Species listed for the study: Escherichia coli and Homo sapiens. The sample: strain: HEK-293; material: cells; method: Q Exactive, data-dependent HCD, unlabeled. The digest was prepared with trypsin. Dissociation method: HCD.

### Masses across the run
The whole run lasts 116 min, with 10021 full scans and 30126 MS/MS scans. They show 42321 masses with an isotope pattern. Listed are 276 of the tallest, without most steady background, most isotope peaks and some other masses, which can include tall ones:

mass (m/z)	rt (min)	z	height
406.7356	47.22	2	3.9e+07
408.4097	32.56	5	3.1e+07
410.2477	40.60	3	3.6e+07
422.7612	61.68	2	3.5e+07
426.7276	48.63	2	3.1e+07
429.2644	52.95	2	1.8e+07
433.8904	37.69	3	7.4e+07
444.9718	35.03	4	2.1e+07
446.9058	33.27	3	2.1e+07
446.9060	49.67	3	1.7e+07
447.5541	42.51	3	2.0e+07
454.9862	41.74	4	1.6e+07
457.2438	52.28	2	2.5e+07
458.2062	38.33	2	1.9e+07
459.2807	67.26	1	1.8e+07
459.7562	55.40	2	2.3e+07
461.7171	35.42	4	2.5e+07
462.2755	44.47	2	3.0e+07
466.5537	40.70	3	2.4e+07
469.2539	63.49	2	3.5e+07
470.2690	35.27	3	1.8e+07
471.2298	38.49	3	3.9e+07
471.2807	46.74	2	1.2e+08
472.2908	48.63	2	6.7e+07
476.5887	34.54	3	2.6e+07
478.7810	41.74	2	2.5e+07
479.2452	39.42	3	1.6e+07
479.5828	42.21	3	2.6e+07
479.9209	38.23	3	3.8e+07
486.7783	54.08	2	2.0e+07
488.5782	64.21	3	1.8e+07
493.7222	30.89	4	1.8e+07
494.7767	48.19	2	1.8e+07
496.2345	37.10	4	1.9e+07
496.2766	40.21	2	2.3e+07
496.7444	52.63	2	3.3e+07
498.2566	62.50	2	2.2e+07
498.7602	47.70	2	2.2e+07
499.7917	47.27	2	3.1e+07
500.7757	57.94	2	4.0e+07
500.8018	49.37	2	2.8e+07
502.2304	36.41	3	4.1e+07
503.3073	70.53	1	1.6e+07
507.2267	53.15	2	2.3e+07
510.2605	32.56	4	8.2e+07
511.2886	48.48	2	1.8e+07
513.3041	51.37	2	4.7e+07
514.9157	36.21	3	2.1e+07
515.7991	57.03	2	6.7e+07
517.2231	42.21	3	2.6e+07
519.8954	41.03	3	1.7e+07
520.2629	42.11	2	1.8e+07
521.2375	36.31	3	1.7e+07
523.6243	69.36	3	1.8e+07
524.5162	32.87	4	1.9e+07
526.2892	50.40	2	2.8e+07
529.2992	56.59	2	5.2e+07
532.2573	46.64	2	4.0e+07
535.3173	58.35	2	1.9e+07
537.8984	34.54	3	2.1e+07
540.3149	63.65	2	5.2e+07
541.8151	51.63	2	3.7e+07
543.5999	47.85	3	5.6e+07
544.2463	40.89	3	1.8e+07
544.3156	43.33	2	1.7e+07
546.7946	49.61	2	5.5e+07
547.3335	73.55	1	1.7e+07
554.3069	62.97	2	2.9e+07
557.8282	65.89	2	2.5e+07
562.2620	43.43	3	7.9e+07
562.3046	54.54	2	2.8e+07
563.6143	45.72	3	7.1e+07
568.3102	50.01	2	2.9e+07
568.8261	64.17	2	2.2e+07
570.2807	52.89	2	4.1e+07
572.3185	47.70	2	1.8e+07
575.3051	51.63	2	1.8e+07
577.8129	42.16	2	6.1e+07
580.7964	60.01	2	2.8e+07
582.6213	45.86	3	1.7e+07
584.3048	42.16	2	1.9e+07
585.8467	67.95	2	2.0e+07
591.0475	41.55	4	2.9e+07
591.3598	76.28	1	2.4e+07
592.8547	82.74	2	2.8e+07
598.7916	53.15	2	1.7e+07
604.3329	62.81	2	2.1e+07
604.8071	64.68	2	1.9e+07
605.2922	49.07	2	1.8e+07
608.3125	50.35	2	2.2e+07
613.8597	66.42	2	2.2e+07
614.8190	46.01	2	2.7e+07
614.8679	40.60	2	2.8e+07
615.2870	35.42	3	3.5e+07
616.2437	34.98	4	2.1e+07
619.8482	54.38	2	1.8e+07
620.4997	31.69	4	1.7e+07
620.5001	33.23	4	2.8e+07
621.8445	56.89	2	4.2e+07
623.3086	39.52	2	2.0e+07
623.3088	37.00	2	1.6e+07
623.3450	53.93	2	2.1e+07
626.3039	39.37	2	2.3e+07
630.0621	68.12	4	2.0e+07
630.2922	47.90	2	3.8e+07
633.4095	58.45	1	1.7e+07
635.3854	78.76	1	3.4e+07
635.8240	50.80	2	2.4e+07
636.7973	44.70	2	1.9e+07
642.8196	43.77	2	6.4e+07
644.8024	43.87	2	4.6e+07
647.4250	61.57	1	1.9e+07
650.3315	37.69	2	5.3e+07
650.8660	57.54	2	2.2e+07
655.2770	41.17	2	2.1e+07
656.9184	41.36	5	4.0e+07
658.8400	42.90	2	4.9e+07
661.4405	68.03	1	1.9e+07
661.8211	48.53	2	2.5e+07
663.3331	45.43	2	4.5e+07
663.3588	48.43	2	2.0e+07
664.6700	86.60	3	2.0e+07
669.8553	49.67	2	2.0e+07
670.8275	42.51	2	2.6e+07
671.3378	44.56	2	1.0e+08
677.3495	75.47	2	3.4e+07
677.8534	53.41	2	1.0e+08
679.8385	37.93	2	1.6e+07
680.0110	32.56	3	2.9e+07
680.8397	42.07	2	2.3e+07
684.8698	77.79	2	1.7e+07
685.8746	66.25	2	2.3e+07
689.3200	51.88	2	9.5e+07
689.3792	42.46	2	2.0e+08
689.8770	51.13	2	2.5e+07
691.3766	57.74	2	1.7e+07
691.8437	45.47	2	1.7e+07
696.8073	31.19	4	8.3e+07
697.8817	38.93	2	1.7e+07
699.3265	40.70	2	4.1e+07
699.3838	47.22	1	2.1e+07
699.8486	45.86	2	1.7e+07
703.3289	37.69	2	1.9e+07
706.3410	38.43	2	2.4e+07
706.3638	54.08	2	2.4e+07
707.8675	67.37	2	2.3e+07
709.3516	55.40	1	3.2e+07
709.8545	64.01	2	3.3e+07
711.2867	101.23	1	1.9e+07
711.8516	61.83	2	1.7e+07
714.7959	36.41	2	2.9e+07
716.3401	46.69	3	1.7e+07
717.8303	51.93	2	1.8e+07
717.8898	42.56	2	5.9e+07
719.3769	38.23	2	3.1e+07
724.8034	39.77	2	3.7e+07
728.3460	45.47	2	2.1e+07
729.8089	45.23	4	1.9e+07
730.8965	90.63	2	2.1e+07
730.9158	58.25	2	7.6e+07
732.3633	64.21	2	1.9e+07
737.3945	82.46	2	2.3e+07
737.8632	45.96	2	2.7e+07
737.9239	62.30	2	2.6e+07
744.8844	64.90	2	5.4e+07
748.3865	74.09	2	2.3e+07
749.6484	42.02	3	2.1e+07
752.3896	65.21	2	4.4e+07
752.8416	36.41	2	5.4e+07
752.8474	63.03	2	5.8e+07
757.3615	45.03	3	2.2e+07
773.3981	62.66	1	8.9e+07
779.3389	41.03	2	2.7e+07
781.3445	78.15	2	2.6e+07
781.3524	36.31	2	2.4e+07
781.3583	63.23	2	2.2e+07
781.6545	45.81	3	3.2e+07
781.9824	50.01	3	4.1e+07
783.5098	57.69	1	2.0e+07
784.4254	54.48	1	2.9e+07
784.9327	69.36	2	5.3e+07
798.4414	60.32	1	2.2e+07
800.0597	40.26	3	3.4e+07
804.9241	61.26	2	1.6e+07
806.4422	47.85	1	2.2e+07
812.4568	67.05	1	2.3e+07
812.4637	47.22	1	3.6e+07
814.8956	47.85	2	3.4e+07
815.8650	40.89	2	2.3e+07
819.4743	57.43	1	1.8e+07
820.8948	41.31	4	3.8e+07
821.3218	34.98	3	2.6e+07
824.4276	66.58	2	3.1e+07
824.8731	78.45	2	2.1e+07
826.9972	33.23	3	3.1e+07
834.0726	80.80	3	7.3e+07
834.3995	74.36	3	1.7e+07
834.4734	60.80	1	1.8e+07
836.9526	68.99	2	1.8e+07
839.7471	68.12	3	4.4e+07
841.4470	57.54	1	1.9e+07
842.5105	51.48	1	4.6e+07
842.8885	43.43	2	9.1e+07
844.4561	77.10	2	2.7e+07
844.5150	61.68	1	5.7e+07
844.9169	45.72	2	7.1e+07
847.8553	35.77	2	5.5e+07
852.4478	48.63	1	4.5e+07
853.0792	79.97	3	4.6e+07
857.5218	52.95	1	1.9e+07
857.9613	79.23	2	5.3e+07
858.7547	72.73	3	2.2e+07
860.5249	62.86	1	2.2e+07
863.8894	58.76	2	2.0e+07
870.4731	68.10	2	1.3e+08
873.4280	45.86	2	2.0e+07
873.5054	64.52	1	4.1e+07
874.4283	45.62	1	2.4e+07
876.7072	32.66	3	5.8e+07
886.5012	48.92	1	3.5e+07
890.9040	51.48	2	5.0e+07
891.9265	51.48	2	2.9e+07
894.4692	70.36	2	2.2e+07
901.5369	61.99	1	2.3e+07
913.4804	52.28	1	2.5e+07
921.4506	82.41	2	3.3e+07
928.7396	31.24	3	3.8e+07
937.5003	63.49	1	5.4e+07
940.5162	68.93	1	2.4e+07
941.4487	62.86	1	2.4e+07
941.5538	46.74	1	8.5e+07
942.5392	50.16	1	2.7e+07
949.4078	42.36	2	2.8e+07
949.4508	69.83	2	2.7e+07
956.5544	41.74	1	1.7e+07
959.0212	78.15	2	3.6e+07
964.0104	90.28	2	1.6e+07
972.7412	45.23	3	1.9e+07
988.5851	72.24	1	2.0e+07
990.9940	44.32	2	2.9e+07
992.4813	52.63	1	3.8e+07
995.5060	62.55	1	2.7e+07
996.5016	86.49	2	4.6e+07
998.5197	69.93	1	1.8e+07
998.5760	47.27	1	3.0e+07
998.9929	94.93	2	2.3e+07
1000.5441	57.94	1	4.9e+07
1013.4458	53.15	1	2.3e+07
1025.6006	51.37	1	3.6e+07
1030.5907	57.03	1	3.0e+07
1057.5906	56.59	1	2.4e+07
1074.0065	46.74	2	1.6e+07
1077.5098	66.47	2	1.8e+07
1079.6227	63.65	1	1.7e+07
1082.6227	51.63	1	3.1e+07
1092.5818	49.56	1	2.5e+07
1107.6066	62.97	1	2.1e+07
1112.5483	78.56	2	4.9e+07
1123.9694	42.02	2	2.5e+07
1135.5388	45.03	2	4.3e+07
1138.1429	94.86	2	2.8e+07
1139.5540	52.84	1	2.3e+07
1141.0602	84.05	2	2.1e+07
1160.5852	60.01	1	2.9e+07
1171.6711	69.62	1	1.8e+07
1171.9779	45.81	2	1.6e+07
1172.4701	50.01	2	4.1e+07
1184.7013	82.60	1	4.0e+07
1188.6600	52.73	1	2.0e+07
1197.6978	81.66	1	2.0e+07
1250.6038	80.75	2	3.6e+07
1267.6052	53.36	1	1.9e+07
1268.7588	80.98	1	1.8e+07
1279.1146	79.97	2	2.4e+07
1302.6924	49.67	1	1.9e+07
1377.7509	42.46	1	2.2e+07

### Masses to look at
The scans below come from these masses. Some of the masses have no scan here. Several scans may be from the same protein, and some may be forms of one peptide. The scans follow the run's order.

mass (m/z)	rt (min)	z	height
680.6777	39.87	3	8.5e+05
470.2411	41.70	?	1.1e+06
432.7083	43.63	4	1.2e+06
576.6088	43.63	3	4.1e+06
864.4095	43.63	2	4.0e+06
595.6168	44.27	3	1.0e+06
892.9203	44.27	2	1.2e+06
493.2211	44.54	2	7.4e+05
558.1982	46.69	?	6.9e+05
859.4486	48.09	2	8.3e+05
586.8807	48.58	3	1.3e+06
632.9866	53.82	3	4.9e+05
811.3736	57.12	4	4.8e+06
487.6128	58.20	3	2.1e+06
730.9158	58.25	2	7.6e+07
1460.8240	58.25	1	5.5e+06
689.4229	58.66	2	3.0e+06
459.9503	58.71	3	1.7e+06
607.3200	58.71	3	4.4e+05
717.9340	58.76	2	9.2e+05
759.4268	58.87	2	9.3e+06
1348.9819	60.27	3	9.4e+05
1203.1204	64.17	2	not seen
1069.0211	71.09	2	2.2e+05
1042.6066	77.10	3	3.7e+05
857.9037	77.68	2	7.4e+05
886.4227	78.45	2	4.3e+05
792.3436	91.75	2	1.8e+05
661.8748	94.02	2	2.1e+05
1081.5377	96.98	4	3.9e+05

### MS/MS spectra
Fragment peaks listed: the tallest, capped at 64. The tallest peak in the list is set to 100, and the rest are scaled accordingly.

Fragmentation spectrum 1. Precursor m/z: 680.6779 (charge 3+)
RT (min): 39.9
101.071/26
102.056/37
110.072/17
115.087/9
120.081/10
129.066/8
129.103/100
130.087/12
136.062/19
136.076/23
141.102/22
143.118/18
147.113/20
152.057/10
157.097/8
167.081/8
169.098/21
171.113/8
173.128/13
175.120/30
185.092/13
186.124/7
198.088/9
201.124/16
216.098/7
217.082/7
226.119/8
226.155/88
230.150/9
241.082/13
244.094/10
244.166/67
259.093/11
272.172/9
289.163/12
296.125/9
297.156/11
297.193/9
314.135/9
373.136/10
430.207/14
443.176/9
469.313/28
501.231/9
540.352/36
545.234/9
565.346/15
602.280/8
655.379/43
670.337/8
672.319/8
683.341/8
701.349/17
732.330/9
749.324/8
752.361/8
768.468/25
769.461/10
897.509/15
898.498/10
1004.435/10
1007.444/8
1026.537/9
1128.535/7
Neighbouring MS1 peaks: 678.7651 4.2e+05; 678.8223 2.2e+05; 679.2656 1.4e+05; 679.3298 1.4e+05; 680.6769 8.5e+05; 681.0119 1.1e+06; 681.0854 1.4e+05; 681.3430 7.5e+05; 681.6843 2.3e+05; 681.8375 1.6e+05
Fragment matches:
| m/z | ion |
|---|---|
| 147.113 | y1 |
| 244.166 | y2 |
| 469.313 | y4 |
| 540.352 | y5 |
| 655.379 | y6 |
| 768.468 | y7 |
| 897.509 | y8 |
| 1026.537 | y9 |
| 670.337 | y12^2 |
| 201.124 | b2 |
| 701.349 | b6 |
| 129.103 | y1-18 |
| 130.087 | y1-17 |
| 226.155 | y2-18 |
| 683.341 | b6-18 |
| 173.128 | a2 |
| 296.125 | int EPS-18 |
| 297.193 | int APK |
| 314.135 | int EPS |
| 373.136 | int NEE |
| 443.176 | int EEPS |
| 501.231 | int KNEE |
| 102.056 | imm(E) |
Assignment: VTKNEEPSEEEIDAPKPK [secure, 99%]
From: Nucleolar RNA helicase 2 (DDX21, Q9NR30, Homo sapiens)

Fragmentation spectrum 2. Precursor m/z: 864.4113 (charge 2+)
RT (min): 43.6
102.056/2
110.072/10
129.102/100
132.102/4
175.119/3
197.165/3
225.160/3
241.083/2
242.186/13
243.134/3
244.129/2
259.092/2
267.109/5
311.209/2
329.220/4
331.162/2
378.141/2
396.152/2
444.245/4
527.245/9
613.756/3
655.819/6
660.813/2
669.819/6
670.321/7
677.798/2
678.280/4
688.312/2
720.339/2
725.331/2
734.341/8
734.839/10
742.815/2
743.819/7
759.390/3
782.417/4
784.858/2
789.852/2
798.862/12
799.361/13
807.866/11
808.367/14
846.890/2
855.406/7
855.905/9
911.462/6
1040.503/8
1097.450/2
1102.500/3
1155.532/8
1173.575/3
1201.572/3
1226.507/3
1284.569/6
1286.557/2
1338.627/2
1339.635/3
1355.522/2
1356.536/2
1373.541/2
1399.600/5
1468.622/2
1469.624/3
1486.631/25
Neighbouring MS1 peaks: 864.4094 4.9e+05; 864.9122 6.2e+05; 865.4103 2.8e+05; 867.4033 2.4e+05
Fragment matches:
| m/z | ion |
|---|---|
| 132.102 | y1 |
| 527.245 | y4 |
| 782.417 | y6 |
| 911.462 | y7 |
| 1040.503 | y8 |
| 1155.532 | y9 |
| 1284.569 | y10 |
| 1399.600 | y11 |
| 1486.631 | y12 |
| 743.819 | y12^2 |
| 807.866 | y13^2 |
| 242.186 | b2 |
| 329.220 | b3 |
| 444.245 | b4 |
| 688.312 | b6 |
| 1102.500 | b9 |
| 1201.572 | b10 |
| 1338.627 | b11 |
| 669.819 | b11^2 |
| 734.341 | b12^2 |
| 798.862 | b13^2 |
| 243.134 | y2-18 |
| 1468.622 | y12-18 |
| 225.160 | b2-17 |
| 311.209 | b3-18 |
| 660.813 | b11-18^2 |
| 725.331 | b12-18^2 |
| 789.852 | b13-18^2 |
| 1173.575 | a10 |
| 855.406 | precursor-18^2 |
| 241.083 | int EE-18 |
| 259.092 | int EE |
| 267.109 | int HE |
| 331.162 | int KSD |
| 378.141 | int HEE-18 |
| 396.152 | int HEE |
| 102.056 | imm(E) |
| 110.072 | imm(H) |
| 670.321 | b11^2 iso1 |
| 734.839 | b12^2 iso1 |
| 799.361 | b13^2 iso1 |
| 808.367 | y13^2 iso1 |
| 855.905 | precursor-18^2 iso1 |
| 1339.635 | b11 iso1 |
| 1469.624 | y12-18 iso1 |
Assignment: LKSDEDEERVHEEL [secure, 99%]
From: Peptidyl-prolyl cis-trans isomerase FKBP10 (FKBP10, Q96AY3, Homo sapiens)

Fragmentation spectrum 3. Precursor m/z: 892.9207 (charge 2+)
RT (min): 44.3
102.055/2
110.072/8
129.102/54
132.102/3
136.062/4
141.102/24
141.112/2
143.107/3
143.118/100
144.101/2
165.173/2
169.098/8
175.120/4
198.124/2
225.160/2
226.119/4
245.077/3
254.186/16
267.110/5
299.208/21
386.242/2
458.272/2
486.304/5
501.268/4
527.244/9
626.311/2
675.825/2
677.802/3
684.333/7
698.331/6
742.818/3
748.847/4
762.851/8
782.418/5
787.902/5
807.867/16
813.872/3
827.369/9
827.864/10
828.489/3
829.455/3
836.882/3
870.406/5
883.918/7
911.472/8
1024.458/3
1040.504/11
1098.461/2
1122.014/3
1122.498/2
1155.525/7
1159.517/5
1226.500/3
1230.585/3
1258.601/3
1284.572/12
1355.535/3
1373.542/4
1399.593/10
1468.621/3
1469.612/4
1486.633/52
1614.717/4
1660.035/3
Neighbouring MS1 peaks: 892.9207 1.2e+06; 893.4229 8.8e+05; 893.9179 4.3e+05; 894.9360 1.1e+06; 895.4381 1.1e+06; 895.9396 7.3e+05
Against scan 2, this peptide measures about 57.02 Da heavier. Shared peaks include that scan's y6, y7, y8, y9, y10, y11, y12 and y13^2. Shifted by that mass: scan 2's b2 to 299.208, b3 to 386.242, b4 to 501.268, b9 to 1159.517, b10 to 1258.601.
Fragment matches:
| m/z | ion |
|---|---|
| 132.102 | y1 |
| 527.244 | y4 |
| 626.311 | y5 |
| 782.418 | y6 |
| 911.472 | y7 |
| 1040.504 | y8 |
| 1155.525 | y9 |
| 1284.572 | y10 |
| 1399.593 | y11 |
| 1486.633 | y12 |
| 1614.717 | y13 |
| 807.867 | y13^2 |
| 299.208 | b2 |
| 386.242 | b3 |
| 501.268 | b4 |
| 1159.517 | b9 |
| 1258.601 | b10 |
| 698.331 | b11^2 |
| 762.851 | b12^2 |
| 827.369 | b13^2 |
| 1468.621 | y12-18 |
| 1469.612 | y12-17 |
| 143.118 | a1 |
| 883.918 | precursor-18^2 |
| 245.077 | int DE |
| 267.110 | int HE |
| 102.055 | imm(E) |
| 110.072 | imm(H) |
| 827.864 | b13^2 iso1 |
Assignment: (cam)-LKSDEDEERVHEEL [favoured, 75%]
From: Peptidyl-prolyl cis-trans isomerase FKBP10 (FKBP10, Q96AY3, Homo sapiens), if the peptide is right

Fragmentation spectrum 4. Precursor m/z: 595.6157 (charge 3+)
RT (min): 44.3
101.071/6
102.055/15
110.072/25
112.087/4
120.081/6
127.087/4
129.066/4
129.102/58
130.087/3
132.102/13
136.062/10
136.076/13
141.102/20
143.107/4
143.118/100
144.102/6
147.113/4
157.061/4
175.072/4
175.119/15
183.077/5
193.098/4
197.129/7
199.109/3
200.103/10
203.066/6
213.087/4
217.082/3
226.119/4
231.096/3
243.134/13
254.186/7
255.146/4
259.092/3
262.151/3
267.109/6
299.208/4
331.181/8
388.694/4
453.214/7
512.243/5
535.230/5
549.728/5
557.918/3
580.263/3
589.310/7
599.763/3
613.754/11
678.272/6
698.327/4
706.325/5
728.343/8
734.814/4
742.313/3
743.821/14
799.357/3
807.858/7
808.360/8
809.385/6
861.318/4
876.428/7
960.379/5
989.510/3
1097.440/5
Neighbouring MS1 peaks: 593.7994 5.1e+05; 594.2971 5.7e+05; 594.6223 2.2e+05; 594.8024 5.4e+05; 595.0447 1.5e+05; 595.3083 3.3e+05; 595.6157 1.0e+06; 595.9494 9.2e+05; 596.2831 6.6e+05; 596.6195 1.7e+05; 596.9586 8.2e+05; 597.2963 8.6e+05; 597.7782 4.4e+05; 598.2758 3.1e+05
Fragment matches:
| m/z | ion |
|---|---|
| 132.102 | y1 |
| 743.821 | y12^2 |
| 807.858 | y13^2 |
| 299.208 | b2 |
| 580.263 | b9^2 |
| 698.327 | b11^2 |
| 243.134 | y2-18 |
| 512.243 | y8-17^2 |
| 734.814 | y12-18^2 |
| 799.357 | y13-17^2 |
| 141.102 | b2-18^2 |
| 143.118 | a1 |
| 102.055 | imm(E) |
| 110.072 | imm(H) |
| 112.087 | imm(R-17) |
| 808.360 | y13^2 iso1 |
Assignment: (cam)-LKSDEDEERVHEEL [outside chance, 35%]
From: Peptidyl-prolyl cis-trans isomerase FKBP10 (FKBP10, Q96AY3, Homo sapiens), if the peptide is right

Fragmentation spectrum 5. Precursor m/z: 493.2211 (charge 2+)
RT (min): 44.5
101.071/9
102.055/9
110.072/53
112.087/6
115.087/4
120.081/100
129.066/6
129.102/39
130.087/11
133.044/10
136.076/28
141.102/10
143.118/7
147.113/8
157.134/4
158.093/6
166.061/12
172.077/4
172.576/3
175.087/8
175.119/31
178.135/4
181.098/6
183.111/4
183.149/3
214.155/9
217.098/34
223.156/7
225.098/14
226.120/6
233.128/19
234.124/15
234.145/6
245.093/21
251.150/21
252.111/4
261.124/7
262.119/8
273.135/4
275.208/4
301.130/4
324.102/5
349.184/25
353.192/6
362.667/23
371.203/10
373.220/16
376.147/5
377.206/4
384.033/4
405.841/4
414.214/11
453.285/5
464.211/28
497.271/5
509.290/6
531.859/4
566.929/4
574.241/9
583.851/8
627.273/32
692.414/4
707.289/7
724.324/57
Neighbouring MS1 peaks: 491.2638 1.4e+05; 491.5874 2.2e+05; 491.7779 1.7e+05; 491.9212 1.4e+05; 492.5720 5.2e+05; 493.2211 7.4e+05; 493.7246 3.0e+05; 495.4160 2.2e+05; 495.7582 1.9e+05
Fragment matches:
| m/z | ion |
|---|---|
| 175.119 | y1 |
| 349.184 | y3 |
| 464.211 | y4 |
| 627.273 | y5 |
| 724.324 | y6 |
| 362.667 | y6^2 |
| 262.119 | b2 |
| 158.093 | y1-17 |
| 245.093 | b2-17 |
| 234.124 | a2 |
| 233.128 | int PY-28 |
| 261.124 | int PY |
| 112.087 | imm(R-17) |
| 120.081 | imm(F) |
| 136.076 | imm(Y) |
Assignment: FNPYDSSR [secure, 99%]
From: Msx2-interacting protein (SPEN, Q96T58, Homo sapiens)

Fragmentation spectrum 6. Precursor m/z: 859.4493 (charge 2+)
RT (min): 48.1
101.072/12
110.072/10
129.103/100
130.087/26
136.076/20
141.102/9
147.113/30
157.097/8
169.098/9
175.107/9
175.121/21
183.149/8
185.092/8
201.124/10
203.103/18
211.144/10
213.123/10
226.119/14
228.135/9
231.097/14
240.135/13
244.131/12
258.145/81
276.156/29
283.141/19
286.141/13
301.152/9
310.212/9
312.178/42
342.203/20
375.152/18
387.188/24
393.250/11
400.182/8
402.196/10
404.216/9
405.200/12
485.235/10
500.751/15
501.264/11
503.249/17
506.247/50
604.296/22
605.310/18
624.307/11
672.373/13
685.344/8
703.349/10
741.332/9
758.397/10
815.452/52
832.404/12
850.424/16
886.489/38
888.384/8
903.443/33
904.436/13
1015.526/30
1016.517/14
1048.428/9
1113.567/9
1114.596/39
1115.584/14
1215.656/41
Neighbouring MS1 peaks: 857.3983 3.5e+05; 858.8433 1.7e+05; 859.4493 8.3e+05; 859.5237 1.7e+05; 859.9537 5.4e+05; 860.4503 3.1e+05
Fragment matches:
| m/z | ion |
|---|---|
| 147.113 | y1 |
| 276.156 | y2 |
| 405.200 | y3 |
| 506.247 | y4 |
| 605.310 | y5 |
| 815.452 | y7 |
| 886.489 | y8 |
| 1015.526 | y9 |
| 1114.596 | y10 |
| 1215.656 | y11 |
| 672.373 | y12^2 |
| 758.397 | y14^2 |
| 203.103 | b2 |
| 375.152 | b4 |
| 503.249 | b5 |
| 604.296 | b6 |
| 832.404 | b8 |
| 903.443 | b9 |
| 500.751 | b10^2 |
| 1113.567 | b11 |
| 129.103 | y1-18 |
| 130.087 | y1-17 |
| 258.145 | y2-18 |
| 387.188 | y3-18 |
| 185.092 | b2-18 |
| 485.235 | b5-18 |
| 685.344 | b7-18 |
| 175.107 | a2 |
| 141.102 | int AP-28 |
| 169.098 | int AP |
| 183.149 | int PL-28 |
| 201.124 | int TV |
| 211.144 | int PL |
| 231.097 | int TE |
| 244.131 | int DK |
| 301.152 | int GDK |
| 310.212 | int PLV |
| 402.196 | int TGDK |
Assignment: TTGDKTVEAPLVTEEK [secure, 99%]
From: Msx2-interacting protein (SPEN, Q96T58, Homo sapiens)

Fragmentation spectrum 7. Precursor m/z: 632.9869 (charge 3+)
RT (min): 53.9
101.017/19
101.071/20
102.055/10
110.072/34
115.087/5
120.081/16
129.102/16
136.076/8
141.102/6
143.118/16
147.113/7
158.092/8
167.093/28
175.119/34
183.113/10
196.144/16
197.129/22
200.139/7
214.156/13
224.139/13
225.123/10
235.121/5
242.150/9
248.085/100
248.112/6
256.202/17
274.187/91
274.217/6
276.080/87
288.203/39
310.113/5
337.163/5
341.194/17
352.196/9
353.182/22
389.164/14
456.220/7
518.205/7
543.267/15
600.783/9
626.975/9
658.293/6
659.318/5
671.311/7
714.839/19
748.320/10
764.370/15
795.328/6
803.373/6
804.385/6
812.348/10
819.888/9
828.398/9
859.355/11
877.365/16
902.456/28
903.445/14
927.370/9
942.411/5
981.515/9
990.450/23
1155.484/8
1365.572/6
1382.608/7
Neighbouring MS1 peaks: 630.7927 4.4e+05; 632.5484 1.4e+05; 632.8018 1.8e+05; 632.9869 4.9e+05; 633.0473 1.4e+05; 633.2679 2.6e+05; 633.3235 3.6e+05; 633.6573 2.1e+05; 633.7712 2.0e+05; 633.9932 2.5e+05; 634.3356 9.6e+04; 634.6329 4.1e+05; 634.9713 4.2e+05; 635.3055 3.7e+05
Fragment matches:
| m/z | ion |
|---|---|
| 175.119 | y1 |
| 274.187 | y2 |
| 543.267 | y9^2 |
| 600.783 | y10^2 |
| 658.293 | y11^2 |
| 714.839 | y12^2 |
| 764.370 | y13^2 |
| 828.398 | y14^2 |
| 242.150 | b2 |
| 158.092 | y1-17 |
| 819.888 | y14-17^2 |
| 224.139 | b2-18 |
| 225.123 | b2-17 |
| 352.196 | b3-18 |
| 353.182 | b3-17 |
| 803.373 | b14-18^2 |
| 101.071 | a1 |
| 214.156 | a2 |
| 626.975 | precursor-18^3 |
| 102.055 | imm(E) |
Assignment: QLQVLDDQGPEREDVR [secure, 99%]
From: Msx2-interacting protein (SPEN, Q96T58, Homo sapiens)

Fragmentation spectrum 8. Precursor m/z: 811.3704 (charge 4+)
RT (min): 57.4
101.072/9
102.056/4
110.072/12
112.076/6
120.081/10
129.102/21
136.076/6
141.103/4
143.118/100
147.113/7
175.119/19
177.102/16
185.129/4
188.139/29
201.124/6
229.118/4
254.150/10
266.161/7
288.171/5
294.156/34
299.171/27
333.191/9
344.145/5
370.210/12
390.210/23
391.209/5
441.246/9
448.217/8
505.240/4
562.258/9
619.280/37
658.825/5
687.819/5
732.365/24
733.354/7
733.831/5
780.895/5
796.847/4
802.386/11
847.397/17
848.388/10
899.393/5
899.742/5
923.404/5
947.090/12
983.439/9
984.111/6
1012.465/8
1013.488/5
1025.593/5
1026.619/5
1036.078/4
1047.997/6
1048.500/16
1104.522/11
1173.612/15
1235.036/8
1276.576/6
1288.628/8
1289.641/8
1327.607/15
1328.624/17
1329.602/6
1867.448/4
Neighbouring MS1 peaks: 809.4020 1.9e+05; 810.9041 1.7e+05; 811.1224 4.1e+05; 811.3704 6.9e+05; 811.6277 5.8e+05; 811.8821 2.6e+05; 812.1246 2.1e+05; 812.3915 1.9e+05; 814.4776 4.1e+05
Fragment matches:
| m/z | ion |
|---|---|
| 147.113 | y1 |
| 847.397 | y7 |
| 619.280 | b10^2 |
| 687.819 | b11^2 |
| 1104.522 | b19^2 |
| 848.388 | b22^3 |
| 1329.602 | b23^2 |
| 129.102 | y1-18 |
| 101.072 | imm(Q) |
| 110.072 | imm(H) |
| 120.081 | imm(F) |
| 136.076 | imm(Y) |
Assignment: (+26)-MVQDGDFVRYHYNGTLLDGTSFDTSYSK [outside chance, 30%]
From: Peptidyl-prolyl cis-trans isomerase FKBP10 (FKBP10, Q96AY3, Homo sapiens), if the peptide is right

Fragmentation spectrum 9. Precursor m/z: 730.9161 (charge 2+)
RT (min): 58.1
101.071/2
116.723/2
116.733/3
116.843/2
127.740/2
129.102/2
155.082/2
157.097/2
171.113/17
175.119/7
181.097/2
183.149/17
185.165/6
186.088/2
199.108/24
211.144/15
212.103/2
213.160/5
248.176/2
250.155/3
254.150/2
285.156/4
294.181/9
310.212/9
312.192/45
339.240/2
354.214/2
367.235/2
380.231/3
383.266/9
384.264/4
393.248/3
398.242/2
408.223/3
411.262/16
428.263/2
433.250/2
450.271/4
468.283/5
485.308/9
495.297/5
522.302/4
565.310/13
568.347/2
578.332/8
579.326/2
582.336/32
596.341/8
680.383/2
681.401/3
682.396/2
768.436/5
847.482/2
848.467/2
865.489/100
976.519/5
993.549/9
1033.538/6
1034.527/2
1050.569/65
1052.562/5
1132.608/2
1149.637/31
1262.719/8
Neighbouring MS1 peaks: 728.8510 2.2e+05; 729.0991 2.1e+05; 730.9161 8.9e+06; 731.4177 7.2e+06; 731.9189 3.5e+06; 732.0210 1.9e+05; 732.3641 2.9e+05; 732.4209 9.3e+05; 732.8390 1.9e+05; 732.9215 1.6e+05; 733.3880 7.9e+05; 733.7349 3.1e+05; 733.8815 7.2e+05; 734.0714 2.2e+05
Fragment matches:
| m/z | ion |
|---|---|
| 175.119 | y1 |
| 1050.569 | y9 |
| 1149.637 | y10 |
| 1262.719 | y11 |
| 680.383 | y12^2 |
| 199.108 | b2 |
| 312.192 | b3 |
| 411.262 | b4 |
| 1033.538 | y9-17 |
| 1132.608 | y10-17 |
| 181.097 | b2-18 |
| 294.181 | b3-18 |
| 393.248 | b4-18 |
| 171.113 | a2 |
| 383.266 | a4 |
| 183.149 | int PL-28 |
| 185.165 | int LV-28 |
| 211.144 | int PL |
| 213.160 | int LV |
| 310.212 | int PLV |
Assignment: TPLVKDIIMSSTR [probable, 90%]
From: 4,5-DOPA dioxygenase extradiol (ygiD, P24197, Escherichia coli)

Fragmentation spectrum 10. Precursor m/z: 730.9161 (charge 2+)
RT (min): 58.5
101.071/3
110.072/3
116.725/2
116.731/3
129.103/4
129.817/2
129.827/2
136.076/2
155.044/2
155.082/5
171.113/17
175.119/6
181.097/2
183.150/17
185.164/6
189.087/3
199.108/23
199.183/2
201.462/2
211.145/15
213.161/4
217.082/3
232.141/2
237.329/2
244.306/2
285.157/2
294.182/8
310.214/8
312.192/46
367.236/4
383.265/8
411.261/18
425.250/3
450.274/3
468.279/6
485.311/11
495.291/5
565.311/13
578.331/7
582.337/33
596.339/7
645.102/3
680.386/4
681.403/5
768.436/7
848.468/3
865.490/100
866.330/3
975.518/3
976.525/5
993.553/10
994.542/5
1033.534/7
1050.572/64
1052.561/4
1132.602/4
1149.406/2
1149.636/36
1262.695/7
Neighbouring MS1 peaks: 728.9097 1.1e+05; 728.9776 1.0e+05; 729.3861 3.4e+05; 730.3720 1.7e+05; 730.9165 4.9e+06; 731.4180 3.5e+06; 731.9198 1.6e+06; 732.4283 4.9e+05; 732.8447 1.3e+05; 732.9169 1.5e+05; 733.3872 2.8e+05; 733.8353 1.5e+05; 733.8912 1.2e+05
The same precursor as scan 9 and at about the same time. Shared peaks include scan 9's b2, b3, b4, y1, y9, y10 and y12^2.
Fragment matches:
| m/z | ion |
|---|---|
| 175.119 | y1 |
| 1050.572 | y9 |
| 1149.636 | y10 |
| 680.386 | y12^2 |
| 199.108 | b2 |
| 312.192 | b3 |
| 411.261 | b4 |
| 1033.534 | y9-17 |
| 1132.602 | y10-17 |
| 181.097 | b2-18 |
| 294.182 | b3-18 |
| 171.113 | a2 |
| 383.265 | a4 |
| 183.150 | int PL-28 |
| 185.164 | int LV-28 |
| 189.087 | int ST |
| 211.145 | int PL |
| 213.161 | int LV |
| 310.214 | int PLV |
Assignment: TPLVKDIIMSSTR [probable, 90%]
From: 4,5-DOPA dioxygenase extradiol (ygiD, P24197, Escherichia coli)

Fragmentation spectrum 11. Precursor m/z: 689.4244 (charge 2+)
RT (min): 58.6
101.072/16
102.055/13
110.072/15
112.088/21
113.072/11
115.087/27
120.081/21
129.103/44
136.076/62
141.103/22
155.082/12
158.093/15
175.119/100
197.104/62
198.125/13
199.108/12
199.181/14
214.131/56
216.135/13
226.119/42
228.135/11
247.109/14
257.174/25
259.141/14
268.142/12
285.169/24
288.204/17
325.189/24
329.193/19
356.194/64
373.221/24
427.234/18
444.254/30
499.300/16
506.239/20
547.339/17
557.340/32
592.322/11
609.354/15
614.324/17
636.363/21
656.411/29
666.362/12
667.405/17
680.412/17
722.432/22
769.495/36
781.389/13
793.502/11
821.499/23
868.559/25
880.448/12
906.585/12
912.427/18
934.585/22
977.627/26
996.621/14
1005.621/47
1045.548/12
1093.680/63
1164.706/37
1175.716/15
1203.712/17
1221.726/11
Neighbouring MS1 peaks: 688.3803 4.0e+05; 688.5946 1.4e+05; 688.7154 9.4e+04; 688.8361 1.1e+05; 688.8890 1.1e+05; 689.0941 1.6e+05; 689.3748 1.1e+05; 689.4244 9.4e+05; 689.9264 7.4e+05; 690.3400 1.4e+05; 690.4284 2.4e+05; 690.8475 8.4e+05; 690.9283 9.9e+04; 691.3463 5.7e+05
Fragment matches:
| m/z | ion |
|---|---|
| 175.119 | y1 |
| 373.221 | y3 |
| 444.254 | y4 |
| 557.340 | y5 |
| 656.411 | y6 |
| 769.495 | y7 |
| 868.559 | y8 |
| 996.621 | y9 |
| 1093.680 | y10 |
| 547.339 | y10^2 |
| 1164.706 | y11 |
| 214.131 | b2 |
| 285.169 | b3 |
| 609.354 | b6 |
| 722.432 | b7 |
| 821.499 | b8 |
| 934.585 | b9 |
| 1005.621 | b10 |
| 1203.712 | b12 |
| 158.093 | y1-17 |
| 259.141 | y2-17 |
| 356.194 | y3-17 |
| 427.234 | y4-17 |
| 197.104 | b2-17 |
| 268.142 | b3-17 |
| 592.322 | b6-17 |
| 257.174 | a3 |
| 793.502 | a8 |
| 906.585 | a9 |
| 977.627 | a10 |
| 680.412 | precursor-18^2 |
| 198.125 | int PQ-28 |
| 199.108 | int PT |
| 226.119 | int PQ |
| 228.135 | int QV |
| 325.189 | int PQV |
| 101.072 | imm(Q) |
| 112.088 | imm(R-17) |
Assignment: GRAPQVLVLAPTR [secure, 99%]
From: Nucleolar RNA helicase 2 (DDX21, Q9NR30, Homo sapiens)

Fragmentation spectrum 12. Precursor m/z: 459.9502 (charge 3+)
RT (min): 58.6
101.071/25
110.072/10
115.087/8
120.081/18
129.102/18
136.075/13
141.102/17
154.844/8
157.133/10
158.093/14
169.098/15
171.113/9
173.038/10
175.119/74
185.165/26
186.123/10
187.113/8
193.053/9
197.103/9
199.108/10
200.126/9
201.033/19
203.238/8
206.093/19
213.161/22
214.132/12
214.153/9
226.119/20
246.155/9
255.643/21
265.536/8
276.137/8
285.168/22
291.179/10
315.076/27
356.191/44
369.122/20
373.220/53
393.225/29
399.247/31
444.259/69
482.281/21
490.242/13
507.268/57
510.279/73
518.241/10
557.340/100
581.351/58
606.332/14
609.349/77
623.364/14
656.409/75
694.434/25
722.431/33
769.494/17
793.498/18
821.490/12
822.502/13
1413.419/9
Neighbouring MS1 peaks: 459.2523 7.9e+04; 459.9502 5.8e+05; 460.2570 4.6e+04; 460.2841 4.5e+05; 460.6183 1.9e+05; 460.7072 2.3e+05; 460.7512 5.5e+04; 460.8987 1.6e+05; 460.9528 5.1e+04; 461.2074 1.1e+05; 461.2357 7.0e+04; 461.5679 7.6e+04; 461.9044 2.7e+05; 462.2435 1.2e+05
Same neutral mass as scan 11, at another charge and at about the same time. Shared peaks include scan 11's b6, b7, y1, y3, y4, y5, y6 and y7.
Fragment matches:
| m/z | ion |
|---|---|
| 175.119 | y1 |
| 373.220 | y3 |
| 187.113 | y3^2 |
| 444.259 | y4 |
| 557.340 | y5 |
| 656.409 | y6 |
| 769.494 | y7 |
| 214.132 | b2 |
| 285.168 | b3 |
| 510.279 | b5 |
| 255.643 | b5^2 |
| 609.349 | b6 |
| 722.431 | b7 |
| 158.093 | y1-17 |
| 356.191 | y3-17 |
| 197.103 | b2-17 |
| 482.281 | a5 |
| 581.351 | a6 |
| 694.434 | a7 |
| 141.102 | int AP-28 |
| 169.098 | int AP |
| 171.113 | int PT-28 |
| 185.165 | int VL-28 |
| 199.108 | int PT |
| 213.161 | int VL |
| 226.119 | int PQ |
| 101.071 | imm(Q) |
Assignment: GRAPQVLVLAPTR [secure, 99%]
From: Nucleolar RNA helicase 2 (DDX21, Q9NR30, Homo sapiens)

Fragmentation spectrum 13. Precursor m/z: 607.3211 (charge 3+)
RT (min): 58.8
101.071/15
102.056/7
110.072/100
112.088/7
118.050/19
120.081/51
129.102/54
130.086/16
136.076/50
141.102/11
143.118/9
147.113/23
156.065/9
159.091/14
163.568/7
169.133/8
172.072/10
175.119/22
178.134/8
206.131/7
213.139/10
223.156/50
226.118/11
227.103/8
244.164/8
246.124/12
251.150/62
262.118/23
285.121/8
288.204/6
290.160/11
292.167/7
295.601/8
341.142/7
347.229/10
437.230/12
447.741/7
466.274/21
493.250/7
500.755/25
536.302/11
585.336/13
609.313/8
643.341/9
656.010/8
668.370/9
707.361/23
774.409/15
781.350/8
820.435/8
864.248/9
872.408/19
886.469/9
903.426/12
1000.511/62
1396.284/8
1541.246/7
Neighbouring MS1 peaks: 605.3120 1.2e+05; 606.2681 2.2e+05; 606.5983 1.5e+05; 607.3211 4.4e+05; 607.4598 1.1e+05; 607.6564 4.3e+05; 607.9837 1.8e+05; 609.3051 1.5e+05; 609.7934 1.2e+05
Fragment matches:
| m/z | ion |
|---|---|
| 147.113 | y1 |
| 774.409 | y6 |
| 1000.511 | y8 |
| 500.755 | y8^2 |
| 251.150 | b2 |
| 437.230 | b3 |
| 536.302 | b4 |
| 707.361 | b6 |
| 129.102 | y1-18 |
| 130.086 | y1-17 |
| 643.341 | y5-17 |
| 223.156 | a2 |
| 172.072 | int GN |
| 227.103 | int PE |
| 102.056 | imm(E) |
| 110.072 | imm(H) |
| 112.088 | imm(R-17) |
| 159.091 | imm(W) |
Assignment: HLWVGNLPENVREEK [secure, 99%]
From: Msx2-interacting protein (SPEN, Q96T58, Homo sapiens)

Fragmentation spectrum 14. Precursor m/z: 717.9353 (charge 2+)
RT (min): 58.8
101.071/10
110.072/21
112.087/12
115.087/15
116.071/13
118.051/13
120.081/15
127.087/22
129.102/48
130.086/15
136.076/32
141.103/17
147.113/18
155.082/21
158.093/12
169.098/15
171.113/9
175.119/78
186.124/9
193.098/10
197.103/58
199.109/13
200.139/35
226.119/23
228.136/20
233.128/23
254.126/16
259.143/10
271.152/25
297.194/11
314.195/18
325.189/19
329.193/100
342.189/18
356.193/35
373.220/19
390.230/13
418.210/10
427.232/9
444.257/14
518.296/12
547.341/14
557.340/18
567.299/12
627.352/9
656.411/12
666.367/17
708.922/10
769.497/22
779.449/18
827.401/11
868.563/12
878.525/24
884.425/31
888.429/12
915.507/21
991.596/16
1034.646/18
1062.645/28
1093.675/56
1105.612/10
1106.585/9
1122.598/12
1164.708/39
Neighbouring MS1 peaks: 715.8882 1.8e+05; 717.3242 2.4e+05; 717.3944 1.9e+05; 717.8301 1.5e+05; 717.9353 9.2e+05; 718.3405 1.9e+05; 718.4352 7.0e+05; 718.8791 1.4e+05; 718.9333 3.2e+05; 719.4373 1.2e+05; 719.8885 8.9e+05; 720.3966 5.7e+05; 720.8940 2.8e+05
Relative to scan 11, the neutral mass is about 57.02 Da heavier. Shared peaks include that scan's y4, y5, y6, y7, y8, y10, y10^2 and y11. Moved by the same mass: scan 11's b2 to 271.152, b3 to 342.189, b6 to 666.367, b7 to 779.449, b8 to 878.525.
Fragment matches:
| m/z | ion |
|---|---|
| 175.119 | y1 |
| 373.220 | y3 |
| 444.257 | y4 |
| 557.340 | y5 |
| 656.411 | y6 |
| 769.497 | y7 |
| 868.563 | y8 |
| 1093.675 | y10 |
| 547.341 | y10^2 |
| 1164.708 | y11 |
| 271.152 | b2 |
| 342.189 | b3 |
| 567.299 | b5 |
| 666.367 | b6 |
| 779.449 | b7 |
| 390.230 | b7^2 |
| 878.525 | b8 |
| 991.596 | b9 |
| 1062.645 | b10 |
| 158.093 | y1-17 |
| 259.143 | y2-17 |
| 356.193 | y3-17 |
| 427.232 | y4-17 |
| 254.126 | b2-17 |
| 314.195 | a3 |
| 1034.646 | a10 |
| 708.922 | precursor-18^2 |
| 141.103 | int AP-28 |
| 169.098 | int AP |
| 171.113 | int PT-28 |
| 199.109 | int PT |
| 200.139 | int QV-28 |
| 226.119 | int PQ |
| 228.136 | int QV |
| 325.189 | int PQV |
| 101.071 | imm(Q) |
| 112.087 | imm(R-17) |
Assignment: (cam)-GRAPQVLVLAPTR [favoured, 75%]
From: Nucleolar RNA helicase 2 (DDX21, Q9NR30, Homo sapiens), if the peptide is right

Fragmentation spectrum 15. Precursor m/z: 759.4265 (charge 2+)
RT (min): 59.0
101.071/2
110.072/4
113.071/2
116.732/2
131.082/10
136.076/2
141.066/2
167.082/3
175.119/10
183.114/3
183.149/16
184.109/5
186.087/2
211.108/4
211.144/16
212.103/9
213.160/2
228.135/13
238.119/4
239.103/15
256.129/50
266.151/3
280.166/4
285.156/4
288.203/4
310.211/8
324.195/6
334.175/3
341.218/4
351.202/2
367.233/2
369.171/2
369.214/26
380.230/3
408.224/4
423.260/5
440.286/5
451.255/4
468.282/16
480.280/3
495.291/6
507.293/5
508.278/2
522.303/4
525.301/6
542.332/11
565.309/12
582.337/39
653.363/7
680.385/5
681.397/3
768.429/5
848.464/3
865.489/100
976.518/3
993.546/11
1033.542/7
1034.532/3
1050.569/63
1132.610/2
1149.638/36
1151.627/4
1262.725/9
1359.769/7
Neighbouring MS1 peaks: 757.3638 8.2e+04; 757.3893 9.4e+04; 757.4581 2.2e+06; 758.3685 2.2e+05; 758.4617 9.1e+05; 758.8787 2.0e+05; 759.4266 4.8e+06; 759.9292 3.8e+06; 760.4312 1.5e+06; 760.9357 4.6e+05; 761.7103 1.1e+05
Fragment matches:
| m/z | ion |
|---|---|
| 175.119 | y1 |
| 1050.569 | y9 |
| 1149.638 | y10 |
| 1262.725 | y11 |
| 1359.769 | y12 |
| 680.385 | y12^2 |
| 256.129 | b2 |
| 369.214 | b3 |
| 468.282 | b4 |
| 1033.542 | y9-17 |
| 1132.610 | y10-17 |
| 238.119 | b2-18 |
| 351.202 | b3-18 |
| 131.082 | a1 |
| 228.135 | a2 |
| 341.218 | a3 |
| 440.286 | a4 |
| 183.149 | int PL-28 |
| 211.144 | int PL |
| 213.160 | int LV |
| 310.211 | int PLV |
Assignment: (cam)-TPLVKDIIMSSTR [outside chance, 25%]
From: 4,5-DOPA dioxygenase extradiol (ygiD, P24197, Escherichia coli), if the peptide is right

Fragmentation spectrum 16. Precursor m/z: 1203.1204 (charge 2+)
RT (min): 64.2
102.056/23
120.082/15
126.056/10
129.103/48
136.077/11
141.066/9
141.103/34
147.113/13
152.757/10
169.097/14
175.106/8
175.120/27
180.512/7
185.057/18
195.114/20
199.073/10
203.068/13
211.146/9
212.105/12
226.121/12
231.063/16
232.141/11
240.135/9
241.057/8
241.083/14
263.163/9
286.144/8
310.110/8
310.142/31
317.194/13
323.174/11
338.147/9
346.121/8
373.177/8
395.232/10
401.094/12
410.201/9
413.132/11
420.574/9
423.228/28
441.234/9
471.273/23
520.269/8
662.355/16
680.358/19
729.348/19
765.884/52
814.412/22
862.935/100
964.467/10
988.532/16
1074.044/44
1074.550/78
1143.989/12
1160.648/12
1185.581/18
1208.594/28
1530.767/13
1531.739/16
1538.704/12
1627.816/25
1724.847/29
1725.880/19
Fragment matches:
| m/z | ion |
|---|---|
| 175.120 | y1 |
| 471.273 | y4 |
| 729.348 | y6 |
| 1208.594 | y11 |
| 1530.767 | y14 |
| 765.884 | y14^2 |
| 1627.816 | y15 |
| 814.412 | y15^2 |
| 1724.847 | y16 |
| 862.935 | y16^2 |
| 1074.044 | y20^2 |
| 680.358 | b7 |
| 141.066 | b2-18 |
| 240.135 | b3-18 |
| 662.355 | b7-18 |
| 310.142 | int PPD |
| 323.174 | int PPQ |
| 423.228 | int PPDL |
| 102.056 | imm(E) |
| 1074.550 | y20^2 iso1 |
Assignment: ASVPPDLPPPPQPAPVDEEPQAR selected as M+1 [probable, 90%]
From: Msx2-interacting protein (SPEN, Q96T58, Homo sapiens)

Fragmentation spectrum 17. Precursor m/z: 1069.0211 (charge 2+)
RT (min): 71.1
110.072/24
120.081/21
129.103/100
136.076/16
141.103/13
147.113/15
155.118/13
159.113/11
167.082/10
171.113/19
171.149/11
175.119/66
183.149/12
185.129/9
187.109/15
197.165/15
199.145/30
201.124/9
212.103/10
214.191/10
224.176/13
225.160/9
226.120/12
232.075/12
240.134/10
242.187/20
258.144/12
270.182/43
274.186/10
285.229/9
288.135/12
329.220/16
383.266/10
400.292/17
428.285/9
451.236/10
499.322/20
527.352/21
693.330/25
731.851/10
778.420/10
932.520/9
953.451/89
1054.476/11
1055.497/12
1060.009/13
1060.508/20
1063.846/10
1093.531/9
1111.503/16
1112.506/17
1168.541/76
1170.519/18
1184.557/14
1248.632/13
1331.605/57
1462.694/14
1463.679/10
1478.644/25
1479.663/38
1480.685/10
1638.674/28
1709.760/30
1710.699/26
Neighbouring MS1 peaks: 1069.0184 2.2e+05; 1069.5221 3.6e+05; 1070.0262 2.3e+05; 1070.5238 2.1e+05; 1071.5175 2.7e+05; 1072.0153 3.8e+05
Fragment matches:
| m/z | ion |
|---|---|
| 175.119 | y1 |
| 451.236 | y3 |
| 693.330 | y6 |
| 953.451 | y8 |
| 1054.476 | y9 |
| 1111.503 | y10 |
| 1168.541 | y11 |
| 1331.605 | y12 |
| 1478.644 | y13 |
| 1638.674 | y14 |
| 1709.760 | y15 |
| 242.187 | b2 |
| 329.220 | b3 |
| 428.285 | b4 |
| 499.322 | b5 |
| 1184.557 | b11 |
| 224.176 | b2-18 |
| 225.160 | b2-17 |
| 214.191 | a2 |
| 400.292 | a4 |
| 1060.009 | precursor-18^2 |
| 1060.508 | precursor-17^2 |
| 159.113 | int SV-28 |
| 171.113 | int VA |
| 187.109 | int SV |
| 201.124 | int LS |
| 232.075 | int AC(cam) |
| 240.134 | int SVA-18 |
| 258.144 | int SVA |
| 120.081 | imm(F) |
| 136.076 | imm(Y) |
| 1112.506 | y10 iso1 |
Assignment: KLSVAC(cam)FYGGTPYGGQFER [secure, 99%]
From: Nucleolar RNA helicase 2 (DDX21, Q9NR30, Homo sapiens)

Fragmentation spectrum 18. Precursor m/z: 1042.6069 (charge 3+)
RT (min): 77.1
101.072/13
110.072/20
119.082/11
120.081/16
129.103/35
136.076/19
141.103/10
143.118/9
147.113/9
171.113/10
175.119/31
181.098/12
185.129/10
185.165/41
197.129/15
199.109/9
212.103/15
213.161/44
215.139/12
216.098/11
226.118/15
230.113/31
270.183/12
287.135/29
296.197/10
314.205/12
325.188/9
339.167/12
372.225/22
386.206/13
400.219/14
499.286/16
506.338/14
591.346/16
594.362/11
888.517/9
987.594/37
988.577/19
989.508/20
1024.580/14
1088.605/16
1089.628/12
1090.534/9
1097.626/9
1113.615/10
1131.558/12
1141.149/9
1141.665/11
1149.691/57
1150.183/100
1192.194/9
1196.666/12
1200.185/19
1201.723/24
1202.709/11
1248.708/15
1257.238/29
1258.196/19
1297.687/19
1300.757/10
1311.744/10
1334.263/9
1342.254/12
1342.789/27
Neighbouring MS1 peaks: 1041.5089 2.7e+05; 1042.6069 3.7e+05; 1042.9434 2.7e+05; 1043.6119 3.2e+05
Fragment matches:
| m/z | ion |
|---|---|
| 147.113 | y1 |
| 591.346 | y5 |
| 987.594 | y9 |
| 1201.723 | y11 |
| 1149.691 | y21^2 |
| 1200.185 | y22^2 |
| 1257.238 | y23^2 |
| 1342.254 | y25^2 |
| 213.161 | b2 |
| 314.205 | b3 |
| 499.286 | b5 |
| 129.103 | y1-18 |
| 372.225 | y3-17 |
| 888.517 | y16-17^2 |
| 1141.149 | y21-17^2 |
| 1248.708 | y23-17^2 |
| 296.197 | b3-18 |
| 594.362 | b6-18 |
| 185.165 | a2 |
| 287.135 | int TQG |
| 386.206 | int GINT |
| 400.219 | int LTQG |
| 506.338 | int PPVLV |
| 101.072 | imm(Q) |
| 110.072 | imm(H) |
| 1150.183 | y21^2 iso1 |
Assignment: VLTQGINTPPVLVHNQLVLTPSIVTTNKK selected as M+1 [uncertain, 45%]; or VLTQGINTPPVLVHN(deam)QLVLTPSIVTTNKK [outside chance, 20%]; or VLTQGIN(deam)TPPVLVHNQLVLTPSIVTTNKK [outside chance, 20%]
A deamidated peptide is hard to tell from a heavier isotope of the unmodified one.
From: Msx2-interacting protein (SPEN, Q96T58, Homo sapiens)

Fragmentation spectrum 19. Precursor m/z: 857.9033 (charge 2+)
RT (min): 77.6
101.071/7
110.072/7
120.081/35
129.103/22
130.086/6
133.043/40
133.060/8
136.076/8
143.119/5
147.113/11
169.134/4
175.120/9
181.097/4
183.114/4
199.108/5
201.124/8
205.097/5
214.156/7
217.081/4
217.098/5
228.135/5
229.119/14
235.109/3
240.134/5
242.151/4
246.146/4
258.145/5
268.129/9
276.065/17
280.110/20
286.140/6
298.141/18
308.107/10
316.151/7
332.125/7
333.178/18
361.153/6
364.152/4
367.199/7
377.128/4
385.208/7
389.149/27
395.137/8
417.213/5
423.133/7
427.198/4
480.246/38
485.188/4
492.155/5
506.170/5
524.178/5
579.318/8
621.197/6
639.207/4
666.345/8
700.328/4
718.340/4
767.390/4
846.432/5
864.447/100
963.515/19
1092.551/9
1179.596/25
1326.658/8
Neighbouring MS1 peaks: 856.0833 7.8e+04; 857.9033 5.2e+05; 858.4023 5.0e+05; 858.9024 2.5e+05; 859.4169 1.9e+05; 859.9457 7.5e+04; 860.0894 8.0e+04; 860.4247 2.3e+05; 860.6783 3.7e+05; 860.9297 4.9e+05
Fragment matches:
| m/z | ion |
|---|---|
| 147.113 | y1 |
| 333.178 | y3 |
| 480.246 | y4 |
| 579.318 | y5 |
| 666.345 | y6 |
| 767.390 | y7 |
| 864.447 | y8 |
| 963.515 | y9 |
| 1092.551 | y10 |
| 1179.596 | y11 |
| 1326.658 | y12 |
| 229.119 | b2 |
| 389.149 | b3 |
| 129.103 | y1-18 |
| 130.086 | y1-17 |
| 258.145 | y2-18 |
| 316.151 | y3-17 |
| 846.432 | y8-18 |
| 201.124 | a2 |
| 361.153 | a3 |
| 181.097 | int PT-18 |
| 199.108 | int PT |
| 205.097 | int FG |
| 217.081 | int SE |
| 217.098 | int FS-18 |
| 235.109 | int FS |
| 268.129 | int PTS-18 |
| 276.065 | int DC(cam) |
| 280.110 | int C(cam)F-28 |
| 286.140 | int PTS |
| 308.107 | int C(cam)F |
| 364.152 | int FSE |
| 377.128 | int C(cam)FS-18 |
| 385.208 | int VPTS |
| 395.137 | int C(cam)FS |
| 423.133 | int DC(cam)F |
| 524.178 | int C(cam)FSE |
| 120.081 | imm(F) |
| 133.043 | imm(C(cam)) |
Assignment: IDC(cam)FSEVPTSVFGEK [secure, 99%]
From: Nucleolar protein 56 (NOP56, O00567, Homo sapiens)

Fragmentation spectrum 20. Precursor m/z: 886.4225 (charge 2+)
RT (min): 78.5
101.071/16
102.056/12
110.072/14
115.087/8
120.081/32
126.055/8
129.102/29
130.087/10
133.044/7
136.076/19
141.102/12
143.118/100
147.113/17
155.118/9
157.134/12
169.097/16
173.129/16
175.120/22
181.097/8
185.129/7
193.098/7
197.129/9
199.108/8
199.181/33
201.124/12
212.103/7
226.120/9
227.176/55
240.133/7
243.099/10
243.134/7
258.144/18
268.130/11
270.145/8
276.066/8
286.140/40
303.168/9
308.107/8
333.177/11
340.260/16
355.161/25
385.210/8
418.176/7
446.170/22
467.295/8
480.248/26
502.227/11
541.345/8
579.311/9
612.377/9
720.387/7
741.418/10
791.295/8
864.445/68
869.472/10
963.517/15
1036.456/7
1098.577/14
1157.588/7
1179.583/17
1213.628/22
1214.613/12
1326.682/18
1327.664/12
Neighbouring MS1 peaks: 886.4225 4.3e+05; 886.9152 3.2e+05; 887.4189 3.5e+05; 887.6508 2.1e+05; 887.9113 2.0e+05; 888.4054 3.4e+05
Relative to scan 19, this peptide measures about 57.04 Da heavier. Recurring here: scan 19's y1, y3, y4, y5, y8, y9 and y11.
Fragment matches:
| m/z | ion |
|---|---|
| 147.113 | y1 |
| 333.177 | y3 |
| 480.248 | y4 |
| 579.311 | y5 |
| 864.445 | y8 |
| 963.517 | y9 |
| 1179.583 | y11 |
| 286.140 | b2 |
| 446.170 | b3 |
| 129.102 | y1-18 |
| 130.087 | y1-17 |
| 268.130 | b2-18 |
| 791.295 | b6-18 |
| 143.118 | a1 |
| 258.144 | a2 |
| 418.176 | a3 |
| 181.097 | int PT-18 |
| 197.129 | int VP |
| 199.108 | int PT |
| 276.066 | int DC(cam) |
| 308.107 | int C(cam)F |
| 385.210 | int VPTS |
| 102.056 | imm(E) |
| 120.081 | imm(F) |
| 133.044 | imm(C(cam)) |
Assignment: (cam)-IDC(cam)FSEVPTSVFGEK [favoured, 65%]; or ID(cam)C(cam)FSEVPTSVFGEK [outside chance, 5%]
Same sequence; the site is what is uncertain.
From: Nucleolar protein 56 (NOP56, O00567, Homo sapiens), if the peptide is right

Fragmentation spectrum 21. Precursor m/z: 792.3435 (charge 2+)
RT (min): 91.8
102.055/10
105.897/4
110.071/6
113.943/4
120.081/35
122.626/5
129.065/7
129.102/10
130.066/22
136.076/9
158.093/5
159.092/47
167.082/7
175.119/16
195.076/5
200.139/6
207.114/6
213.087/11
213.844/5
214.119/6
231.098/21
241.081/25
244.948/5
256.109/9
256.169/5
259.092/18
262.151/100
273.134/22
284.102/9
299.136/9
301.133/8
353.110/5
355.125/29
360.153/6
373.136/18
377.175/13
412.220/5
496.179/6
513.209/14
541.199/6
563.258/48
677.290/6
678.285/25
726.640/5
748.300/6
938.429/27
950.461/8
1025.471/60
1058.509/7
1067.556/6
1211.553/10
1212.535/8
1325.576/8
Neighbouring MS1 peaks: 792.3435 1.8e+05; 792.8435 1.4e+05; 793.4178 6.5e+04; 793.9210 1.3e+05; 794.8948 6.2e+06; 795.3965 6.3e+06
Fragment matches:
| m/z | ion |
|---|---|
| 175.119 | y1 |
| 262.151 | y2 |
| 377.175 | y3 |
| 563.258 | y4 |
| 678.285 | y5 |
| 938.429 | y7 |
| 1025.471 | y8 |
| 1211.553 | y9 |
| 1325.576 | y10 |
| 259.092 | b2 |
| 373.136 | b3 |
| 158.093 | y1-17 |
| 360.153 | y3-17 |
| 241.081 | b2-18 |
| 355.125 | b3-18 |
| 541.199 | b4-18 |
| 102.055 | a1 |
| 231.098 | a2 |
| 120.081 | imm(F) |
| 159.092 | imm(W) |
Assignment: EENWSFLDWDSR [secure, 99%]
From: Msx2-interacting protein (SPEN, Q96T58, Homo sapiens)

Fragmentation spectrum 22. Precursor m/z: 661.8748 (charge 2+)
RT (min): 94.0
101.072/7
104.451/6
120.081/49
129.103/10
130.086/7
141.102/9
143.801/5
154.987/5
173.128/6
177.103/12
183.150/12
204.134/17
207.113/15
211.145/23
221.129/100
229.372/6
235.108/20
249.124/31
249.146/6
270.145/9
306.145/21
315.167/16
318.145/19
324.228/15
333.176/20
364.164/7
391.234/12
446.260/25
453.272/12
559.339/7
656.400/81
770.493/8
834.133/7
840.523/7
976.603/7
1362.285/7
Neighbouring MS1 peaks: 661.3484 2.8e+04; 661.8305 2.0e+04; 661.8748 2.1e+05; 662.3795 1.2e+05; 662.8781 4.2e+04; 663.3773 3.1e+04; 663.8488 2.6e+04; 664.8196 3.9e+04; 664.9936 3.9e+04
Fragment matches:
| m/z | ion |
|---|---|
| 333.176 | y2 |
| 446.260 | y3 |
| 559.339 | y4 |
| 656.400 | y5 |
| 840.523 | y7 |
| 249.124 | b2 |
| 129.103 | y1-18 |
| 130.086 | y1-17 |
| 315.167 | y2-18 |
| 318.145 | b3-18 |
| 221.129 | a2 |
| 183.150 | int IP-28 |
| 207.113 | int FS-28 |
| 211.145 | int IP |
| 235.108 | int FS |
| 306.145 | int SFA |
| 324.228 | int IPL |
| 120.081 | imm(F) |
Assignment: TFSFAIPLIE(cam)K [favoured, 65%]; or TFSFAIPLIEK(cam) [outside chance, 10%]
Same sequence; the site is what is uncertain.
From: Nucleolar RNA helicase 2 (DDX21, Q9NR30, Homo sapiens), if the peptide is right

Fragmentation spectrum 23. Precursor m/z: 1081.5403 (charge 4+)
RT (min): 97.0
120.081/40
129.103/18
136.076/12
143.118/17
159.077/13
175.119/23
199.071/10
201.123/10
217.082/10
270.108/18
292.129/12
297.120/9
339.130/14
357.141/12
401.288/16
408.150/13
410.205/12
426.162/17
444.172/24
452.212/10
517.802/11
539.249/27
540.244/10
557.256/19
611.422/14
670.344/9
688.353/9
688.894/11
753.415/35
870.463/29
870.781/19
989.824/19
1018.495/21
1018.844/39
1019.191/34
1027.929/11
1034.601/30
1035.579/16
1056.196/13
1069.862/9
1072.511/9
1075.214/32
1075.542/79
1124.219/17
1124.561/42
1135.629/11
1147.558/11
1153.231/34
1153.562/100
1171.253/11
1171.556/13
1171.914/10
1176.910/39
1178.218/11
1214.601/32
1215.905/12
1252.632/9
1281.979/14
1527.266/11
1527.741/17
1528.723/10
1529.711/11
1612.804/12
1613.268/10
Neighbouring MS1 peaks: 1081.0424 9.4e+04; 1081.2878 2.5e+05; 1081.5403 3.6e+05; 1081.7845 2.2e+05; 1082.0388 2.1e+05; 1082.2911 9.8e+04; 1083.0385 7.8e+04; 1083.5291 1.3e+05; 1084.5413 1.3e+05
Fragment matches: no assignments
Assignment: no confident match

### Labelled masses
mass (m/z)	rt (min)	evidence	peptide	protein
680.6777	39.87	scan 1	VTKNEEPSEEEIDAPKPK	DDX21
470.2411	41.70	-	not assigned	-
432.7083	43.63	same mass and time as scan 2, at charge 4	LKSDEDEERVHEEL	FKBP10
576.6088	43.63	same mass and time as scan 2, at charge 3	LKSDEDEERVHEEL	FKBP10
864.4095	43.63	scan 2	LKSDEDEERVHEEL	FKBP10
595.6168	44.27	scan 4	(cam)-LKSDEDEERVHEEL (only a guess)	FKBP10, if the peptide is right
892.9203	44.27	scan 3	(cam)-LKSDEDEERVHEEL (uncertain)	FKBP10, if the peptide is right
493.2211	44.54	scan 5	FNPYDSSR	SPEN
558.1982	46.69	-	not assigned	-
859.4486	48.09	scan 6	TTGDKTVEAPLVTEEK	SPEN
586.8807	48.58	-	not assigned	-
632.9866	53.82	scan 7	QLQVLDDQGPEREDVR	SPEN
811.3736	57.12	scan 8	(+26)-MVQDGDFVRYHYNGTLLDGTSFDTSYSK (only a guess)	FKBP10, if the peptide is right
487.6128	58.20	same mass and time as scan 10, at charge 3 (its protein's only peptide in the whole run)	TPLVKDIIMSSTR	ygiD (rests on one peptide)
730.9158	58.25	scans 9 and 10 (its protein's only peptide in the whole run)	TPLVKDIIMSSTR	ygiD (rests on one peptide)
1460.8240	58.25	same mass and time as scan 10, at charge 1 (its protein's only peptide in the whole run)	TPLVKDIIMSSTR	ygiD (rests on one peptide)
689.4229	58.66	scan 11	GRAPQVLVLAPTR	DDX21
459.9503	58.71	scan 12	GRAPQVLVLAPTR	DDX21
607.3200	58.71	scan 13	HLWVGNLPENVREEK	SPEN
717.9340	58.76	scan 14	(cam)-GRAPQVLVLAPTR (uncertain)	DDX21, if the peptide is right
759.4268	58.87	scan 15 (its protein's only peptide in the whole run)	(cam)-TPLVKDIIMSSTR (only a guess)	ygiD, if the peptide is right (rests on one peptide)
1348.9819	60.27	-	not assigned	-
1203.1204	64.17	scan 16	ASVPPDLPPPPQPAPVDEEPQAR selected as M+1	SPEN
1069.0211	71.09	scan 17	KLSVAC(cam)FYGGTPYGGQFER	DDX21
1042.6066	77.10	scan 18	VLTQGINTPPVLVHNQLVLTPSIVTTNKK selected as M+1 (uncertain)	SPEN
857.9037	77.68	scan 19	IDC(cam)FSEVPTSVFGEK	NOP56
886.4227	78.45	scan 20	(cam)-IDC(cam)FSEVPTSVFGEK (uncertain)	NOP56, if the peptide is right
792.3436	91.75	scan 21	EENWSFLDWDSR	SPEN
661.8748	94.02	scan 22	TFSFAIPLIE(cam)K (uncertain)	DDX21, if the peptide is right
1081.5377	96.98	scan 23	not assigned	-

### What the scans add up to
- Scans 1, 11, 12 and 17: 3 peptides of Nucleolar RNA helicase 2 (DDX21, Q9NR30, Homo sapiens). These scans cover residues 114-131, 258-270 and 286-304 of its 783 residues. Scans 14 and 22 may belong here too.
- Scans 5, 6, 7, 13, 16, 18 and 21: 7 peptides of Msx2-interacting protein (SPEN, Q96T58, Homo sapiens). These scans cover residues 7-21, 1115-1130, 1309-1316, 1459-1470, 1657-1672, 2425-2447 and 2931-2959 of its 3664 residues.